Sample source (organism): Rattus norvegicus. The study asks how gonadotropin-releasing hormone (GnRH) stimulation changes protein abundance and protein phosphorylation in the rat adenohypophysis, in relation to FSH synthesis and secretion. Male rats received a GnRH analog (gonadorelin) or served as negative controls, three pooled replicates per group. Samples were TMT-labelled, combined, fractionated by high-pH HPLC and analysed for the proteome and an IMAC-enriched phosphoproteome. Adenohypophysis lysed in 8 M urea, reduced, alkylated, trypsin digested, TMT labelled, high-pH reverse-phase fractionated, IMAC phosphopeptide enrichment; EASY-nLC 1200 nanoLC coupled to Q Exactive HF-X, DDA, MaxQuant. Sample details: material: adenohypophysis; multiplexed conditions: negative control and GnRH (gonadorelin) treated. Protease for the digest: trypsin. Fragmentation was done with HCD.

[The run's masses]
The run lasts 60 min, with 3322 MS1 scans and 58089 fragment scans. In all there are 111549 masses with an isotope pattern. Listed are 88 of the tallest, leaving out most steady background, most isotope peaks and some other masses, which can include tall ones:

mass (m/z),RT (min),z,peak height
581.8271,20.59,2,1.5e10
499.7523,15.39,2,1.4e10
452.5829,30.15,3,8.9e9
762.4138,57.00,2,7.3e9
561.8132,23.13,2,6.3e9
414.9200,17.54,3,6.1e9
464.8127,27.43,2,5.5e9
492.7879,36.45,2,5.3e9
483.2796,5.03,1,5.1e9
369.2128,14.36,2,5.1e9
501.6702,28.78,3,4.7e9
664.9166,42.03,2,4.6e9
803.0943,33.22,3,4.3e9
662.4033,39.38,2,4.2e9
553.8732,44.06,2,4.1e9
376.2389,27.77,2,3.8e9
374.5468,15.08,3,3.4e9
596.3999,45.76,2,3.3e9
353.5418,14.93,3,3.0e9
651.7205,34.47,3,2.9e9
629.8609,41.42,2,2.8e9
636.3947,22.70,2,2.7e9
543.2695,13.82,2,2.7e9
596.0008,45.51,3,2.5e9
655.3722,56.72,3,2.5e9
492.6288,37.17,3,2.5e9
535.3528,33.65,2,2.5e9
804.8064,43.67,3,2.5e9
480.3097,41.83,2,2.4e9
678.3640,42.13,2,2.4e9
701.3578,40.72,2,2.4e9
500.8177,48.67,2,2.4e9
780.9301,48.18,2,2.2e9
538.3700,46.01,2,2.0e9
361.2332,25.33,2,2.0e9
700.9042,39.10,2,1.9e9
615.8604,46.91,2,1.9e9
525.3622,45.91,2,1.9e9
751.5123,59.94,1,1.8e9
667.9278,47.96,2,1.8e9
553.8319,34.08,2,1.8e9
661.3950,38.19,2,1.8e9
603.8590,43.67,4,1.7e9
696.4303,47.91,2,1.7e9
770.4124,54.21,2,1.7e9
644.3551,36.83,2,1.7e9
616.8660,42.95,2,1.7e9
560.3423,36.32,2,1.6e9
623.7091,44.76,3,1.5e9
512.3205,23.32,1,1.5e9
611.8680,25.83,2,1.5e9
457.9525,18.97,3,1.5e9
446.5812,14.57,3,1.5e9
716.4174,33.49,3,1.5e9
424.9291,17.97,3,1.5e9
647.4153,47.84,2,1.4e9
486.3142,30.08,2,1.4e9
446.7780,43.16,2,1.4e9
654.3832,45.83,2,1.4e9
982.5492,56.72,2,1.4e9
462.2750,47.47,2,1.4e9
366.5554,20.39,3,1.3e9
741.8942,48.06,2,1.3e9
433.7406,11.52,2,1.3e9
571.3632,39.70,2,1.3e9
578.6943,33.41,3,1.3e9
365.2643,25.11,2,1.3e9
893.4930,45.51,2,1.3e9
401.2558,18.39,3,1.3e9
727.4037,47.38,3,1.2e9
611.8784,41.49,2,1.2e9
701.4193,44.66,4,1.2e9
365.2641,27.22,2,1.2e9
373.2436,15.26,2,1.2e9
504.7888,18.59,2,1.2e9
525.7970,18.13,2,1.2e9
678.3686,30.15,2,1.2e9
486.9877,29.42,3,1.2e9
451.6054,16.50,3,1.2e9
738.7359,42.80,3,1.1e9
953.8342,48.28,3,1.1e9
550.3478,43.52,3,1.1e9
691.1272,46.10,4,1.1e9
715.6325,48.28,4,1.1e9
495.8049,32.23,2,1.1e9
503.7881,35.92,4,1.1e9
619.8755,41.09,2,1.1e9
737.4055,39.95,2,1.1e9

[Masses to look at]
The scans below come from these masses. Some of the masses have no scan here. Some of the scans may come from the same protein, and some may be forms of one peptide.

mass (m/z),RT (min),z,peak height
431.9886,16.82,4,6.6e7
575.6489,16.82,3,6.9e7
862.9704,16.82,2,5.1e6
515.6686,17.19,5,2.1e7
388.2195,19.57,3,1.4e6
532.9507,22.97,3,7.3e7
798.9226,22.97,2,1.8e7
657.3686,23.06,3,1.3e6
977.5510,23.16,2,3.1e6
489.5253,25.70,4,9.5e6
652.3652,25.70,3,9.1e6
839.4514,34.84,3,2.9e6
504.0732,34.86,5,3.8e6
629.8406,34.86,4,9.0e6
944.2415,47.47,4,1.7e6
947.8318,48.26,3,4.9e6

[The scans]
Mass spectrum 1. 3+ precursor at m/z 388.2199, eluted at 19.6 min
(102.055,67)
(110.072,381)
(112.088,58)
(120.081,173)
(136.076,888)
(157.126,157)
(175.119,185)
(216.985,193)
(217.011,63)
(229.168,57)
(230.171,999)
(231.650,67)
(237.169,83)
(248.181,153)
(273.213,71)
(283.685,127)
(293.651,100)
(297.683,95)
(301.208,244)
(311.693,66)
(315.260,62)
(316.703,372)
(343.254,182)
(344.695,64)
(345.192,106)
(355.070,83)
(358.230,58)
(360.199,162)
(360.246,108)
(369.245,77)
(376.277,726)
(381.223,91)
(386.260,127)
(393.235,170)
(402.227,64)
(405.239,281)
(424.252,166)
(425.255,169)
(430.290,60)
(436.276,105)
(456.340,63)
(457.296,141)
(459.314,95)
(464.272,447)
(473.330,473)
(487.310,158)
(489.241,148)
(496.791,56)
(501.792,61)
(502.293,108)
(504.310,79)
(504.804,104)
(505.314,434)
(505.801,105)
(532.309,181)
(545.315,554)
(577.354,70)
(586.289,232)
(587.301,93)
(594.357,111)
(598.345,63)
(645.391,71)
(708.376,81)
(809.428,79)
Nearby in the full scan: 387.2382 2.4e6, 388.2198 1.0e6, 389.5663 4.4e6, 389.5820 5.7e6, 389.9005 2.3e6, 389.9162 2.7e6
Ion assignments:
| m/z | ion |
|---|---|
| 230.171 | whole tag |
| 136.076 | immonium Y |
| 464.272 | b2 |
| 301.208 | b1 |
| 586.289 | y5 |
| 175.119 | y1 |
| 360.199 | y3 |
| 489.241 | y4 |
| 436.276 | a2 |
| 293.651 | y5^2 |
| 273.213 | a1 |
| 577.354 | b3 |
| 102.055 | immonium E |
| 112.088 | immonium R-17 |
Putative IDs:
1) [+229.1629]-AYIPEGQR (prob. 99%)
Protein: Somatotropin (Gh1, P01244)

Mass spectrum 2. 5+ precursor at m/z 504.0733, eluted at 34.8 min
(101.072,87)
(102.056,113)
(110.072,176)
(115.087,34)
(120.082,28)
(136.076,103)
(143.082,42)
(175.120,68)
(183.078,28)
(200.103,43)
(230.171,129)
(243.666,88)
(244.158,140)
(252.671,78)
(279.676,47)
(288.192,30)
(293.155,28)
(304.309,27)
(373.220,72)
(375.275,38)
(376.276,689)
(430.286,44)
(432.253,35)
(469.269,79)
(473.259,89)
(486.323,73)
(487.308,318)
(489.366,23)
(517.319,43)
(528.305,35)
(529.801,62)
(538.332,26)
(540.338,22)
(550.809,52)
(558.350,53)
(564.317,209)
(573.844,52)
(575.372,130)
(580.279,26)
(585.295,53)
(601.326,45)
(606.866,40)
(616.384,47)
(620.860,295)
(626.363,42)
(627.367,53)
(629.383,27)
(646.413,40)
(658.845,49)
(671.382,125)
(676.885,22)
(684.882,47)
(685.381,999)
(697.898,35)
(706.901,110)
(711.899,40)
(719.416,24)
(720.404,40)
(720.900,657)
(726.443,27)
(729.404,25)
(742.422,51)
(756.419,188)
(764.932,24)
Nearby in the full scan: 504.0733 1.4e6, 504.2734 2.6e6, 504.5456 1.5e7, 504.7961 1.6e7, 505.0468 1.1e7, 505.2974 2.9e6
Ion assignments:
| m/z | ion |
|---|---|
| 110.072 | immonium H |
| 230.171 | whole tag |
| 102.056 | immonium E |
| 136.076 | immonium Y |
| 473.259 | b6^2 |
| 101.072 | immonium Q |
| 469.269 | y5^2 |
| 175.120 | y1 |
| 529.801 | b7^2 |
| 550.809 | y6^2 |
| 658.845 | y8^2 |
| 601.326 | y7^2 |
| 120.082 | immonium F |
| 538.332 | a3 |
| 580.279 | y4 |
Putative IDs:
1) [+229.1629]-AQHLHQ[+0.9840]LAADTYK[+229.1629]EFER (prob. 35%)
2) [+229.1629]-AQ[+0.9840]HLHQLAADTYK[+229.1629]EFER (prob. 35%)
3) none of these (prob. 30%)
These differ only in where the modification sits.
Protein: Somatotropin (Gh1, P01244), if the peptide is right

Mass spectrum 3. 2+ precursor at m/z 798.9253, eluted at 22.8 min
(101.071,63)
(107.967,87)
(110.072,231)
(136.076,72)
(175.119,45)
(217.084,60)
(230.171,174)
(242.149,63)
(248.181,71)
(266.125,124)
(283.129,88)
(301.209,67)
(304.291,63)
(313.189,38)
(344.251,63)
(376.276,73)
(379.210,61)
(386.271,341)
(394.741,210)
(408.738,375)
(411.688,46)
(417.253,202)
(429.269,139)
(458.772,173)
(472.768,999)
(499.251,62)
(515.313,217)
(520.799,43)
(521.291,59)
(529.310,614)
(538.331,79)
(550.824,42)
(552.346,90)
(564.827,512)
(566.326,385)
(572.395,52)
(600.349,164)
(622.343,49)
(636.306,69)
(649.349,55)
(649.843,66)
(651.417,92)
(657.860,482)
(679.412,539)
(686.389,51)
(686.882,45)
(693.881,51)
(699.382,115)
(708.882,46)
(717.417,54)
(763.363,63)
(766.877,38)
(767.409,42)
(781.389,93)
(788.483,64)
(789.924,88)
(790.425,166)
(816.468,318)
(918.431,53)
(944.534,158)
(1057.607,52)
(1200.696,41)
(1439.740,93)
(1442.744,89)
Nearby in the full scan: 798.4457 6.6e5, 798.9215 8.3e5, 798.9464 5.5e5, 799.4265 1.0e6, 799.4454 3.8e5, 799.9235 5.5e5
Ion assignments:
| m/z | ion |
|---|---|
| 472.768 | b6^2 |
| 529.310 | b7^2 |
| 679.412 | b4 |
| 564.827 | b8^2 |
| 657.860 | b10^2 |
| 566.326 | b3 |
| 816.468 | b5 |
| 110.072 | immonium H |
| 230.171 | whole tag |
| 790.425 | p-18^2 isotope |
| 600.349 | b9^2 |
| 944.534 | b6 |
| 429.269 | b2 |
| 266.125 | int QH |
| 699.382 | b11-18^2 |
| 651.417 | a4 |
| 789.924 | p-18^2 |
| 283.129 | y2 |
| 538.331 | a3 |
| 136.076 | immonium Y |
| 301.209 | b1 |
| 763.363 | y7-18 |
| 101.071 | immonium Q |
| 242.149 | int QL |
| 379.210 | int QHL |
| 217.084 | int DT |
| 649.349 | b10-17^2 |
| 918.431 | y8 |
| 1057.607 | b7 |
| 520.799 | b7-17^2 |
| 313.189 | int QLA |
Putative IDs:
1) [+229.1629]-AQHLHQLAADTY (prob. 99%)
Protein: Somatotropin (Gh1, P01244)

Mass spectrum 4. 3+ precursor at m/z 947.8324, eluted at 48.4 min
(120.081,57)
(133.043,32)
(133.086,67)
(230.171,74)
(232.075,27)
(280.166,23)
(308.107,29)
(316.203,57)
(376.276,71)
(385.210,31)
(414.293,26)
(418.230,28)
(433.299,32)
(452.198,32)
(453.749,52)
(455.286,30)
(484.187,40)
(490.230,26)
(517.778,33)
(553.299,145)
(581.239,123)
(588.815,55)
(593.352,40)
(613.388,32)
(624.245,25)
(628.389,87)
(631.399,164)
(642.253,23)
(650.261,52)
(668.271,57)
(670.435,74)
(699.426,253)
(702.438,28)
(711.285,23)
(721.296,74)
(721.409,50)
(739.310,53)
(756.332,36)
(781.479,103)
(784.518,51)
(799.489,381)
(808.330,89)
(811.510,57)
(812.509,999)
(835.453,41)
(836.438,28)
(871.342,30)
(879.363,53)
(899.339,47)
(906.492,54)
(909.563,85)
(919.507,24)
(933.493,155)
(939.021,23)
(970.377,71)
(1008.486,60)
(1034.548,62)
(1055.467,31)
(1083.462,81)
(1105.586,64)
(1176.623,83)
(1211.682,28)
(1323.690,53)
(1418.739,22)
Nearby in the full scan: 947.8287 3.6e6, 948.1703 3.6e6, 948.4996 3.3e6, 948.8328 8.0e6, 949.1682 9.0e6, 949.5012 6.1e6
Ion assignments:
| m/z | ion |
|---|---|
| 799.489 | y6 |
| 631.399 | y4 |
| 781.479 | y6-18 |
| 1176.623 | b9 |
| 230.171 | whole tag |
| 376.276 | y1 |
| 1105.586 | b8 |
| 1034.548 | b7 |
| 316.203 | y4^2 |
| 120.081 | immonium F |
| 906.492 | b6 |
| 1323.690 | b10 |
| 721.409 | b4 |
| 835.453 | b5 |
| 593.352 | b3 |
| 433.299 | y2 |
| 133.043 | immonium C(cam) |
| 613.388 | y4-18 |
| 702.438 | y5 |
| 1211.682 | y10 |
Putative IDs:
1) [+229.1629]-YSIQNAQAAFC[+57.0215]FSET[-18.0106]IPAPTGK[+229.1629] (prob. 45%)
2) [+229.1629]-YSIQNAQAAFC[+57.0215]FS[-18.0106]ETIPAPTGK[+229.1629] (prob. 25%)
3) [+229.1629]-YSIQNAQAAFC[+57.0215]FSE[-18.0106]TIPAPTGK[+229.1629] (prob. 15%)
These differ only in where the modification sits.
Protein: Somatotropin (Gh1, P01244)

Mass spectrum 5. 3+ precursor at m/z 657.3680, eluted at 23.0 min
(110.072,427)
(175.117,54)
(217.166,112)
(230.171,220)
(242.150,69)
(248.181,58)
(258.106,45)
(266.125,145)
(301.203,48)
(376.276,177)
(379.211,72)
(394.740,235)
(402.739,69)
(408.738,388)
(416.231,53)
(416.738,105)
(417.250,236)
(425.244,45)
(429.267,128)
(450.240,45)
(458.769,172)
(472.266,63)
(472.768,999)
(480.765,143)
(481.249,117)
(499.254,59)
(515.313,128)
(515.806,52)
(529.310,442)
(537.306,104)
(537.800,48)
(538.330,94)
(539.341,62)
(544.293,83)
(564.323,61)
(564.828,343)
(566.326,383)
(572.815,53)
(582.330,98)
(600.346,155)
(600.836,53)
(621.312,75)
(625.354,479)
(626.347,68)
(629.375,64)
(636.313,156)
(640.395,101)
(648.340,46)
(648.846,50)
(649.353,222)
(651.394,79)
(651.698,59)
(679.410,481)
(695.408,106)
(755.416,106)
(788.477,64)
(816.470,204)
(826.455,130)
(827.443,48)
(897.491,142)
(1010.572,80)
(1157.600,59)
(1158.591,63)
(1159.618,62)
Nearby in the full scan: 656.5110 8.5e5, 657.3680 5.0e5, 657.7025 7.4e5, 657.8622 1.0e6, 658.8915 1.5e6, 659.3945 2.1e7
Ion assignments: none
Putative IDs: no reliable match

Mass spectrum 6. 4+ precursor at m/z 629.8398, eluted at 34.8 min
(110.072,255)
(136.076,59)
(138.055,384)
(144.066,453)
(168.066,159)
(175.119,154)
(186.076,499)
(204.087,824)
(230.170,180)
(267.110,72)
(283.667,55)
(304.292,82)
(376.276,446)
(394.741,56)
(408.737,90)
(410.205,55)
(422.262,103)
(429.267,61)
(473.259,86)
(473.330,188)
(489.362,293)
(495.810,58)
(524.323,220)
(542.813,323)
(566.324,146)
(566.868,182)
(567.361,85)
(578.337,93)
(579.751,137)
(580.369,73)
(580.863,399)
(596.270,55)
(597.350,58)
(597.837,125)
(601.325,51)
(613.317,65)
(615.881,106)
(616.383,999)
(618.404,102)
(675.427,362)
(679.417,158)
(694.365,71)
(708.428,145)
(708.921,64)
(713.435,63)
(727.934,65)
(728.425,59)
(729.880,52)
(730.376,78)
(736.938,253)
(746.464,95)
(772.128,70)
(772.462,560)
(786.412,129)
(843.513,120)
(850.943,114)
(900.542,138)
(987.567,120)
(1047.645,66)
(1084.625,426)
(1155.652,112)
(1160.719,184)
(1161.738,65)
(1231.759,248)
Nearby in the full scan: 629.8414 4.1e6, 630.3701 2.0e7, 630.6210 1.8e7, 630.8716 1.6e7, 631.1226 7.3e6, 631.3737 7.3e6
Relative to scan 3, the neutral mass is about 919.49 Da heavier. Shared peaks include scan 3's b2, b3 and b4.
Ion assignments:
| m/z | ion |
|---|---|
| 110.072 | immonium H |
| 230.170 | whole tag |
| 679.417 | b4 |
| 175.119 | y1 |
| 566.324 | b3 |
| 786.412 | y11^2 |
| 850.943 | y12^2 |
| 408.737 | b5^2 |
| 473.259 | b6^2 |
| 730.376 | y10^2 isotope |
| 694.365 | y9^2 |
| 613.317 | y13^3 |
| 429.267 | b2 |
| 136.076 | immonium Y |
| 283.667 | b3^2 |
| 729.880 | y10^2 |
| 601.325 | y7^2 |
Putative IDs:
1) [+229.1629]-AQHLHQ[+0.9840]LAADTYK[+229.1629]EFER (prob. 90%)
Protein: Somatotropin (Gh1, P01244)

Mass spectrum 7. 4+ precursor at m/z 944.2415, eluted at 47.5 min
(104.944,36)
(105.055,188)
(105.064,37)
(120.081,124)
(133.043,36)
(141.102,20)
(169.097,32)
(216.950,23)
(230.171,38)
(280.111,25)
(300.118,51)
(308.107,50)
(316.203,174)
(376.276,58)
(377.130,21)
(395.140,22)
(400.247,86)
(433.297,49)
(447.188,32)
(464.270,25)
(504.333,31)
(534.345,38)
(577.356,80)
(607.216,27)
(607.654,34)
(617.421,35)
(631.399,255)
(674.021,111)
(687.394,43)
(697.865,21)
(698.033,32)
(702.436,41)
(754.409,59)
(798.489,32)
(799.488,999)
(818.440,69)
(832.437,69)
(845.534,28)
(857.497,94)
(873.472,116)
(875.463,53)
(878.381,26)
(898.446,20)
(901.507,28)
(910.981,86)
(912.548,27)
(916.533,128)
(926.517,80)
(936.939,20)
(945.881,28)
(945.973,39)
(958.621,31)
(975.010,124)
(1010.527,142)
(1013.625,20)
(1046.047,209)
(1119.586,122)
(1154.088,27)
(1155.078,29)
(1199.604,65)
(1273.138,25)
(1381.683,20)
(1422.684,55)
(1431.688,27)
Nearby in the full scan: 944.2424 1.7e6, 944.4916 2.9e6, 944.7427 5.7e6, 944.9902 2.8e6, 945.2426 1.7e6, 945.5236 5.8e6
Ion assignments:
| m/z | ion |
|---|---|
| 799.488 | y6 |
| 631.399 | y4 |
| 1046.047 | b17^2 |
| 316.203 | y4^2 |
| 1010.527 | b16^2 |
| 120.081 | immonium F |
| 975.010 | b15^2 |
| 1119.586 | b18^2 |
| 910.981 | b14^2 |
| 400.247 | y6^2 |
| 577.356 | b3 |
| 818.440 | b12^2 |
| 1199.604 | b19^2 |
| 754.409 | b11^2 |
| 376.276 | y1 |
| 1422.684 | b23-18^2 |
| 875.463 | b13^2 |
| 308.107 | int FC[+57.0215] |
| 433.297 | y2 |
| 702.436 | y5 |
| 534.345 | y3 |
| 230.171 | whole tag |
| 133.043 | immonium C(cam) |
| 169.097 | int PA |
| 1431.688 | b23^2 |
| 1273.138 | b20^2 |
| 464.270 | b2 |
| 280.111 | int FC[+57.0215]-28 |
| 395.140 | int C[+57.0215]FS |
| 697.865 | b10^2 |
| 377.130 | int C[+57.0215]FS-18 |
| 1013.625 | y8 |
| 141.102 | int PA-28 |
Putative IDs:
1) [+229.1629]-AYIPEGQRYSIQNAQAAFC[+57.0215]FSETIPAPTGK[+229.1629] (prob. 99%)
Protein: Somatotropin (Gh1, P01244)

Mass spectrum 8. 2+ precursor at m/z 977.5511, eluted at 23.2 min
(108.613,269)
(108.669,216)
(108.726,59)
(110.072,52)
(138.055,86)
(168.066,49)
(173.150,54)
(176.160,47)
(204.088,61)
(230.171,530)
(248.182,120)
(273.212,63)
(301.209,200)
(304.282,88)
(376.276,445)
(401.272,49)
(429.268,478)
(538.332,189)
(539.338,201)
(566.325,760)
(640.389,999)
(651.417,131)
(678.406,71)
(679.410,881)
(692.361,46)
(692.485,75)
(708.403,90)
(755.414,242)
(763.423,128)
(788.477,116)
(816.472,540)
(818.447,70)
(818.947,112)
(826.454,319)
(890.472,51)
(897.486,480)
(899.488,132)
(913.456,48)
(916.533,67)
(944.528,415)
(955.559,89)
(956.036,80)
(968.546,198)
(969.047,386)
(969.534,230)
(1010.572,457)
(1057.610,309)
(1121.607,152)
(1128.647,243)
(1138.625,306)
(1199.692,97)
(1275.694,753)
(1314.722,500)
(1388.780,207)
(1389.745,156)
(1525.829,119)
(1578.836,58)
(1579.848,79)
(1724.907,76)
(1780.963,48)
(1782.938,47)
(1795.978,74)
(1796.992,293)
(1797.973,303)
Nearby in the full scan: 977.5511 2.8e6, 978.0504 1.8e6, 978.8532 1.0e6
Relative to scan 3, this peptide measures about 357.25 Da heavier. Shared peaks include that scan's b1, b2, b3, b4, b5, b6 and b7. Shifted by that mass: that scan's y2 to 640.389 (y3 here), y8 to 1275.694 (y9 here).
Ion assignments:
| m/z | ion |
|---|---|
| 640.389 | y3 |
| 679.410 | b4 |
| 566.325 | b3 |
| 1275.694 | y9 |
| 816.472 | b5 |
| 230.171 | whole tag |
| 1314.722 | b10 |
| 897.486 | y6 |
| 429.268 | b2 |
| 1010.572 | y7 |
| 376.276 | y1 |
| 944.528 | b6 |
| 969.047 | p-17^2 |
| 826.454 | y5 |
| 1057.610 | b7 |
| 1138.625 | y8 |
| 1128.647 | b8 |
| 755.414 | y4 |
| 1388.780 | y10 |
| 539.338 | y2 |
| 301.209 | b1 |
| 968.546 | p-18^2 |
| 538.332 | a3 |
| 1121.607 | y8-17 |
| 651.417 | a4 |
| 763.423 | y11^2 |
| 1525.829 | y11 |
| 788.477 | a5 |
| 818.947 | y12-17^2 |
| 1199.692 | b9 |
| 1579.848 | b12 isotope |
| 818.447 | y12-18^2 |
| 916.533 | a6 |
| 273.212 | a1 |
| 1578.836 | b12 |
| 110.072 | immonium H |
| 401.272 | a2 |
Putative IDs:
1) [+229.1629]-AQHLHQLAADTYK[+229.1629] (prob. 99%)
Protein: Somatotropin (Gh1, P01244)

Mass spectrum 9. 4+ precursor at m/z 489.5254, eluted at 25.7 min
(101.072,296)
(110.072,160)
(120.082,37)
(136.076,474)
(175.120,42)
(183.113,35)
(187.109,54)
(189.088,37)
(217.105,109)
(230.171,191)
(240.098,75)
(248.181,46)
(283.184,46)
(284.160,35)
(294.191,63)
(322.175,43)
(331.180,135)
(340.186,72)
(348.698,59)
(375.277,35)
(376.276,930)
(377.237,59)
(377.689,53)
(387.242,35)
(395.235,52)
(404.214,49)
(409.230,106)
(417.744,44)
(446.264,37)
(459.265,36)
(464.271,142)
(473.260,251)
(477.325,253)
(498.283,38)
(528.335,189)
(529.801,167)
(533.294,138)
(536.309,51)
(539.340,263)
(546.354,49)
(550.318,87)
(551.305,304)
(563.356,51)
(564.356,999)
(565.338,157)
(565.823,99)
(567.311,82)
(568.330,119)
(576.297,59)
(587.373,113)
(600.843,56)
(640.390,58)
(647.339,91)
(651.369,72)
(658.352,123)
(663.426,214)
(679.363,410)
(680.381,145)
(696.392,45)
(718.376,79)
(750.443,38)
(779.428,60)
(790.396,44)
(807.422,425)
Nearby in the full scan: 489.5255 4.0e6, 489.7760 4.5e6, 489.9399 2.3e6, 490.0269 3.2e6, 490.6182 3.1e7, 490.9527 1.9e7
Against scan 8, this peptide measures about 0.98 Da heavier. Shared peaks include scan 8's y1, y2 and y3. Moved by the same mass: that scan's b3 to 567.311.
Ion assignments:
| m/z | ion |
|---|---|
| 376.276 | y1 |
| 136.076 | immonium Y |
| 101.072 | immonium Q |
| 539.340 | y2 |
| 473.260 | b6^2 |
| 230.171 | whole tag |
| 529.801 | b7^2 |
| 110.072 | immonium H |
| 658.352 | b10^2 |
| 409.230 | b5^2 |
| 567.311 | b3 |
| 640.390 | y3 |
| 600.843 | b9^2 |
| 284.160 | b3^2 |
Putative IDs:
1) [+229.1629]-AQ[+0.9840]HLHQLAADTYK[+229.1629] (prob. 95%)
Protein: Somatotropin (Gh1, P01244)

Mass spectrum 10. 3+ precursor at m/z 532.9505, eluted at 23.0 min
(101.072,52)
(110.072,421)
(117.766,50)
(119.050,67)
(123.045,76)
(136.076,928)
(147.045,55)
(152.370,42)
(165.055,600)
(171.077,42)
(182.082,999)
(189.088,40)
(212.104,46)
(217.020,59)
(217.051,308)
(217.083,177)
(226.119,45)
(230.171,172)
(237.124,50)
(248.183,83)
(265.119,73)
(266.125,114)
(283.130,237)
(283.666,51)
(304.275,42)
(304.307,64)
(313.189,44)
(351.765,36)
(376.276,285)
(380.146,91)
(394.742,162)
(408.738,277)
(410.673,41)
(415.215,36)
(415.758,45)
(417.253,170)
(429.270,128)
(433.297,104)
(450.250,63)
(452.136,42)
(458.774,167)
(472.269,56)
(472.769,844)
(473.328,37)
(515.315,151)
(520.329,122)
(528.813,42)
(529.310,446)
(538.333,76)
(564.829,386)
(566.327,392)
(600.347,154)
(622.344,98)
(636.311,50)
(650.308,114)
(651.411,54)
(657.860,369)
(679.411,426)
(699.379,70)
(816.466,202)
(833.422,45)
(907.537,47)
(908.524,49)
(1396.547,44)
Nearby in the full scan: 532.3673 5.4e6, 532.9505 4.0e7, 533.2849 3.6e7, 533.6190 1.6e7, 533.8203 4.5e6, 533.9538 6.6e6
Same neutral mass as scan 3, in a different charge state and at about the same time. The peaks in common include scan 3's b4, b5, b6^2, b7^2, b8^2, b9^2, b10^2 and y2.
Ion assignments:
| m/z | ion |
|---|---|
| 182.082 | y1 |
| 136.076 | immonium Y |
| 472.769 | b6^2 |
| 529.310 | b7^2 |
| 679.411 | b4 |
| 110.072 | immonium H |
| 566.327 | b3 |
| 564.829 | b8^2 |
| 657.860 | b10^2 |
| 408.738 | b5^2 |
| 283.130 | y2 |
| 816.466 | b5 |
| 217.083 | int DT |
| 230.171 | whole tag |
| 600.347 | b9^2 |
| 429.270 | b2 |
| 266.125 | int QH |
| 380.146 | y3-18 |
| 538.333 | a3 |
| 265.119 | y2-18 |
| 699.379 | b11-18^2 |
| 450.250 | int HQLA |
| 651.411 | a4 |
| 101.072 | immonium Q |
| 283.666 | b3^2 |
| 313.189 | int QLA |
| 189.088 | int DT-28 |
Putative IDs:
1) [+229.1629]-AQHLHQLAADTY (prob. 99%)
Protein: Somatotropin (Gh1, P01244)

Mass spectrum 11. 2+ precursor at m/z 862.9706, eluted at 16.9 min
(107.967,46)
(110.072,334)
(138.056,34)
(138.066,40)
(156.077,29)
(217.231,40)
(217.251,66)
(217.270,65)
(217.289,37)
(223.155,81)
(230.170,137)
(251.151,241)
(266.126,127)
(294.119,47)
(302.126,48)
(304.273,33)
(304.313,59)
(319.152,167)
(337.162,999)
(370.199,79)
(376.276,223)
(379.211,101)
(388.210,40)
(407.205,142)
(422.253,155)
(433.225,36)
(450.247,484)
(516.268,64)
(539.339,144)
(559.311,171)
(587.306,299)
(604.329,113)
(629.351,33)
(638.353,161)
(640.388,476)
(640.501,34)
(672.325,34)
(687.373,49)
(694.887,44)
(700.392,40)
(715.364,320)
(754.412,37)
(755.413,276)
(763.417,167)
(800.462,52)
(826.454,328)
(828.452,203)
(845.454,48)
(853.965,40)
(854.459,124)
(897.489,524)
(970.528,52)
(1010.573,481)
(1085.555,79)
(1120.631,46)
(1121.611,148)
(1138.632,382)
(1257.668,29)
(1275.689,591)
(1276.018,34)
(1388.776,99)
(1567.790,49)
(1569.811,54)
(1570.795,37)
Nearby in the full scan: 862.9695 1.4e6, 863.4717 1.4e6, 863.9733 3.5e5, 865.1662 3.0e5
Relative to scan 8, the neutral mass is about 229.16 Da lighter. Shared peaks include scan 8's y4, y5, y6, y7, y8, y9, y10 and y11^2. Shifted by that mass: that scan's b3 to 337.162, b4 to 450.247, b5 to 587.306, b6 to 715.364, b7 to 828.452.
Ion assignments:
| m/z | ion |
|---|---|
| 337.162 | b3 |
| 1275.689 | y9 |
| 897.489 | y6 |
| 450.247 | b4 |
| 1010.573 | y7 |
| 640.388 | y3 |
| 1138.632 | y8 |
| 110.072 | immonium H |
| 826.454 | y5 |
| 715.364 | b6 |
| 587.306 | b5 |
| 755.413 | y4 |
| 251.151 | int HL |
| 376.276 | y1 |
| 828.452 | b7 |
| 559.311 | a5 |
| 319.152 | b3-18 |
| 763.417 | y11^2 |
| 638.353 | y9^2 |
| 422.253 | a4 |
| 1121.611 | y8-17 |
| 539.339 | y2 |
| 230.170 | whole tag |
| 266.126 | int QH |
| 854.459 | p-17^2 |
| 379.211 | int QHL |
| 1388.776 | y10 |
| 223.155 | int HL-28 |
| 1085.555 | b10 |
| 516.268 | int QHLH |
| 970.528 | b9 |
| 687.373 | a6 |
| 1120.631 | y8-18 |
| 694.887 | y10^2 |
| 853.965 | p-18^2 |
| 388.210 | int HLH |
| 754.412 | y11-18^2 |
| 433.225 | b4-17 |
| 1257.668 | y9-18 |
Putative IDs:
1) AQHLHQLAADTYK[+229.1629] (prob. 99%)
Protein: Somatotropin (Gh1, P01244)

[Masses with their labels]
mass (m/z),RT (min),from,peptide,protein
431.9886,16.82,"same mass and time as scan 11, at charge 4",AQHLHQLAADTYK[+229.1629],Gh1
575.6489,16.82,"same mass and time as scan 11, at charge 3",AQHLHQLAADTYK[+229.1629],Gh1
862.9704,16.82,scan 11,AQHLHQLAADTYK[+229.1629],Gh1
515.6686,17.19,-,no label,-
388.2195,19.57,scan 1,[+229.1629]-AYIPEGQR,Gh1
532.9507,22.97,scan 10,[+229.1629]-AQHLHQLAADTY,Gh1
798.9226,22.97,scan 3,[+229.1629]-AQHLHQLAADTY,Gh1
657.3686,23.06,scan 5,no label,-
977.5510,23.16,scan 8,[+229.1629]-AQHLHQLAADTYK[+229.1629],Gh1
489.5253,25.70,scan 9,[+229.1629]-AQ[+0.9840]HLHQLAADTYK[+229.1629],Gh1
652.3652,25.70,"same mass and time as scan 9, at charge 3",[+229.1629]-AQ[+0.9840]HLHQLAADTYK[+229.1629],Gh1
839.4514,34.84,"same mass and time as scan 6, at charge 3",[+229.1629]-AQHLHQ[+0.9840]LAADTYK[+229.1629]EFER,Gh1
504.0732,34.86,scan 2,[+229.1629]-AQHLHQ[+0.9840]LAADTYK[+229.1629]EFER (only a guess),"Gh1, if the peptide is right"
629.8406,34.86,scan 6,[+229.1629]-AQHLHQ[+0.9840]LAADTYK[+229.1629]EFER,Gh1
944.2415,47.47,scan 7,[+229.1629]-AYIPEGQRYSIQNAQAAFC[+57.0215]FSETIPAPTGK[+229.1629],Gh1
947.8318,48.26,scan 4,[+229.1629]-YSIQNAQAAFC[+57.0215]FSET[-18.0106]IPAPTGK[+229.1629] (site uncertain),Gh1

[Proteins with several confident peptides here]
- Scans 1, 3, 4, 6, 7, 8, 9, 10 and 11: 6 peptides of Somatotropin (Gh1, P01244). These scans cover residues 43-89 of its 216 residues. Scan 2 may belong here too.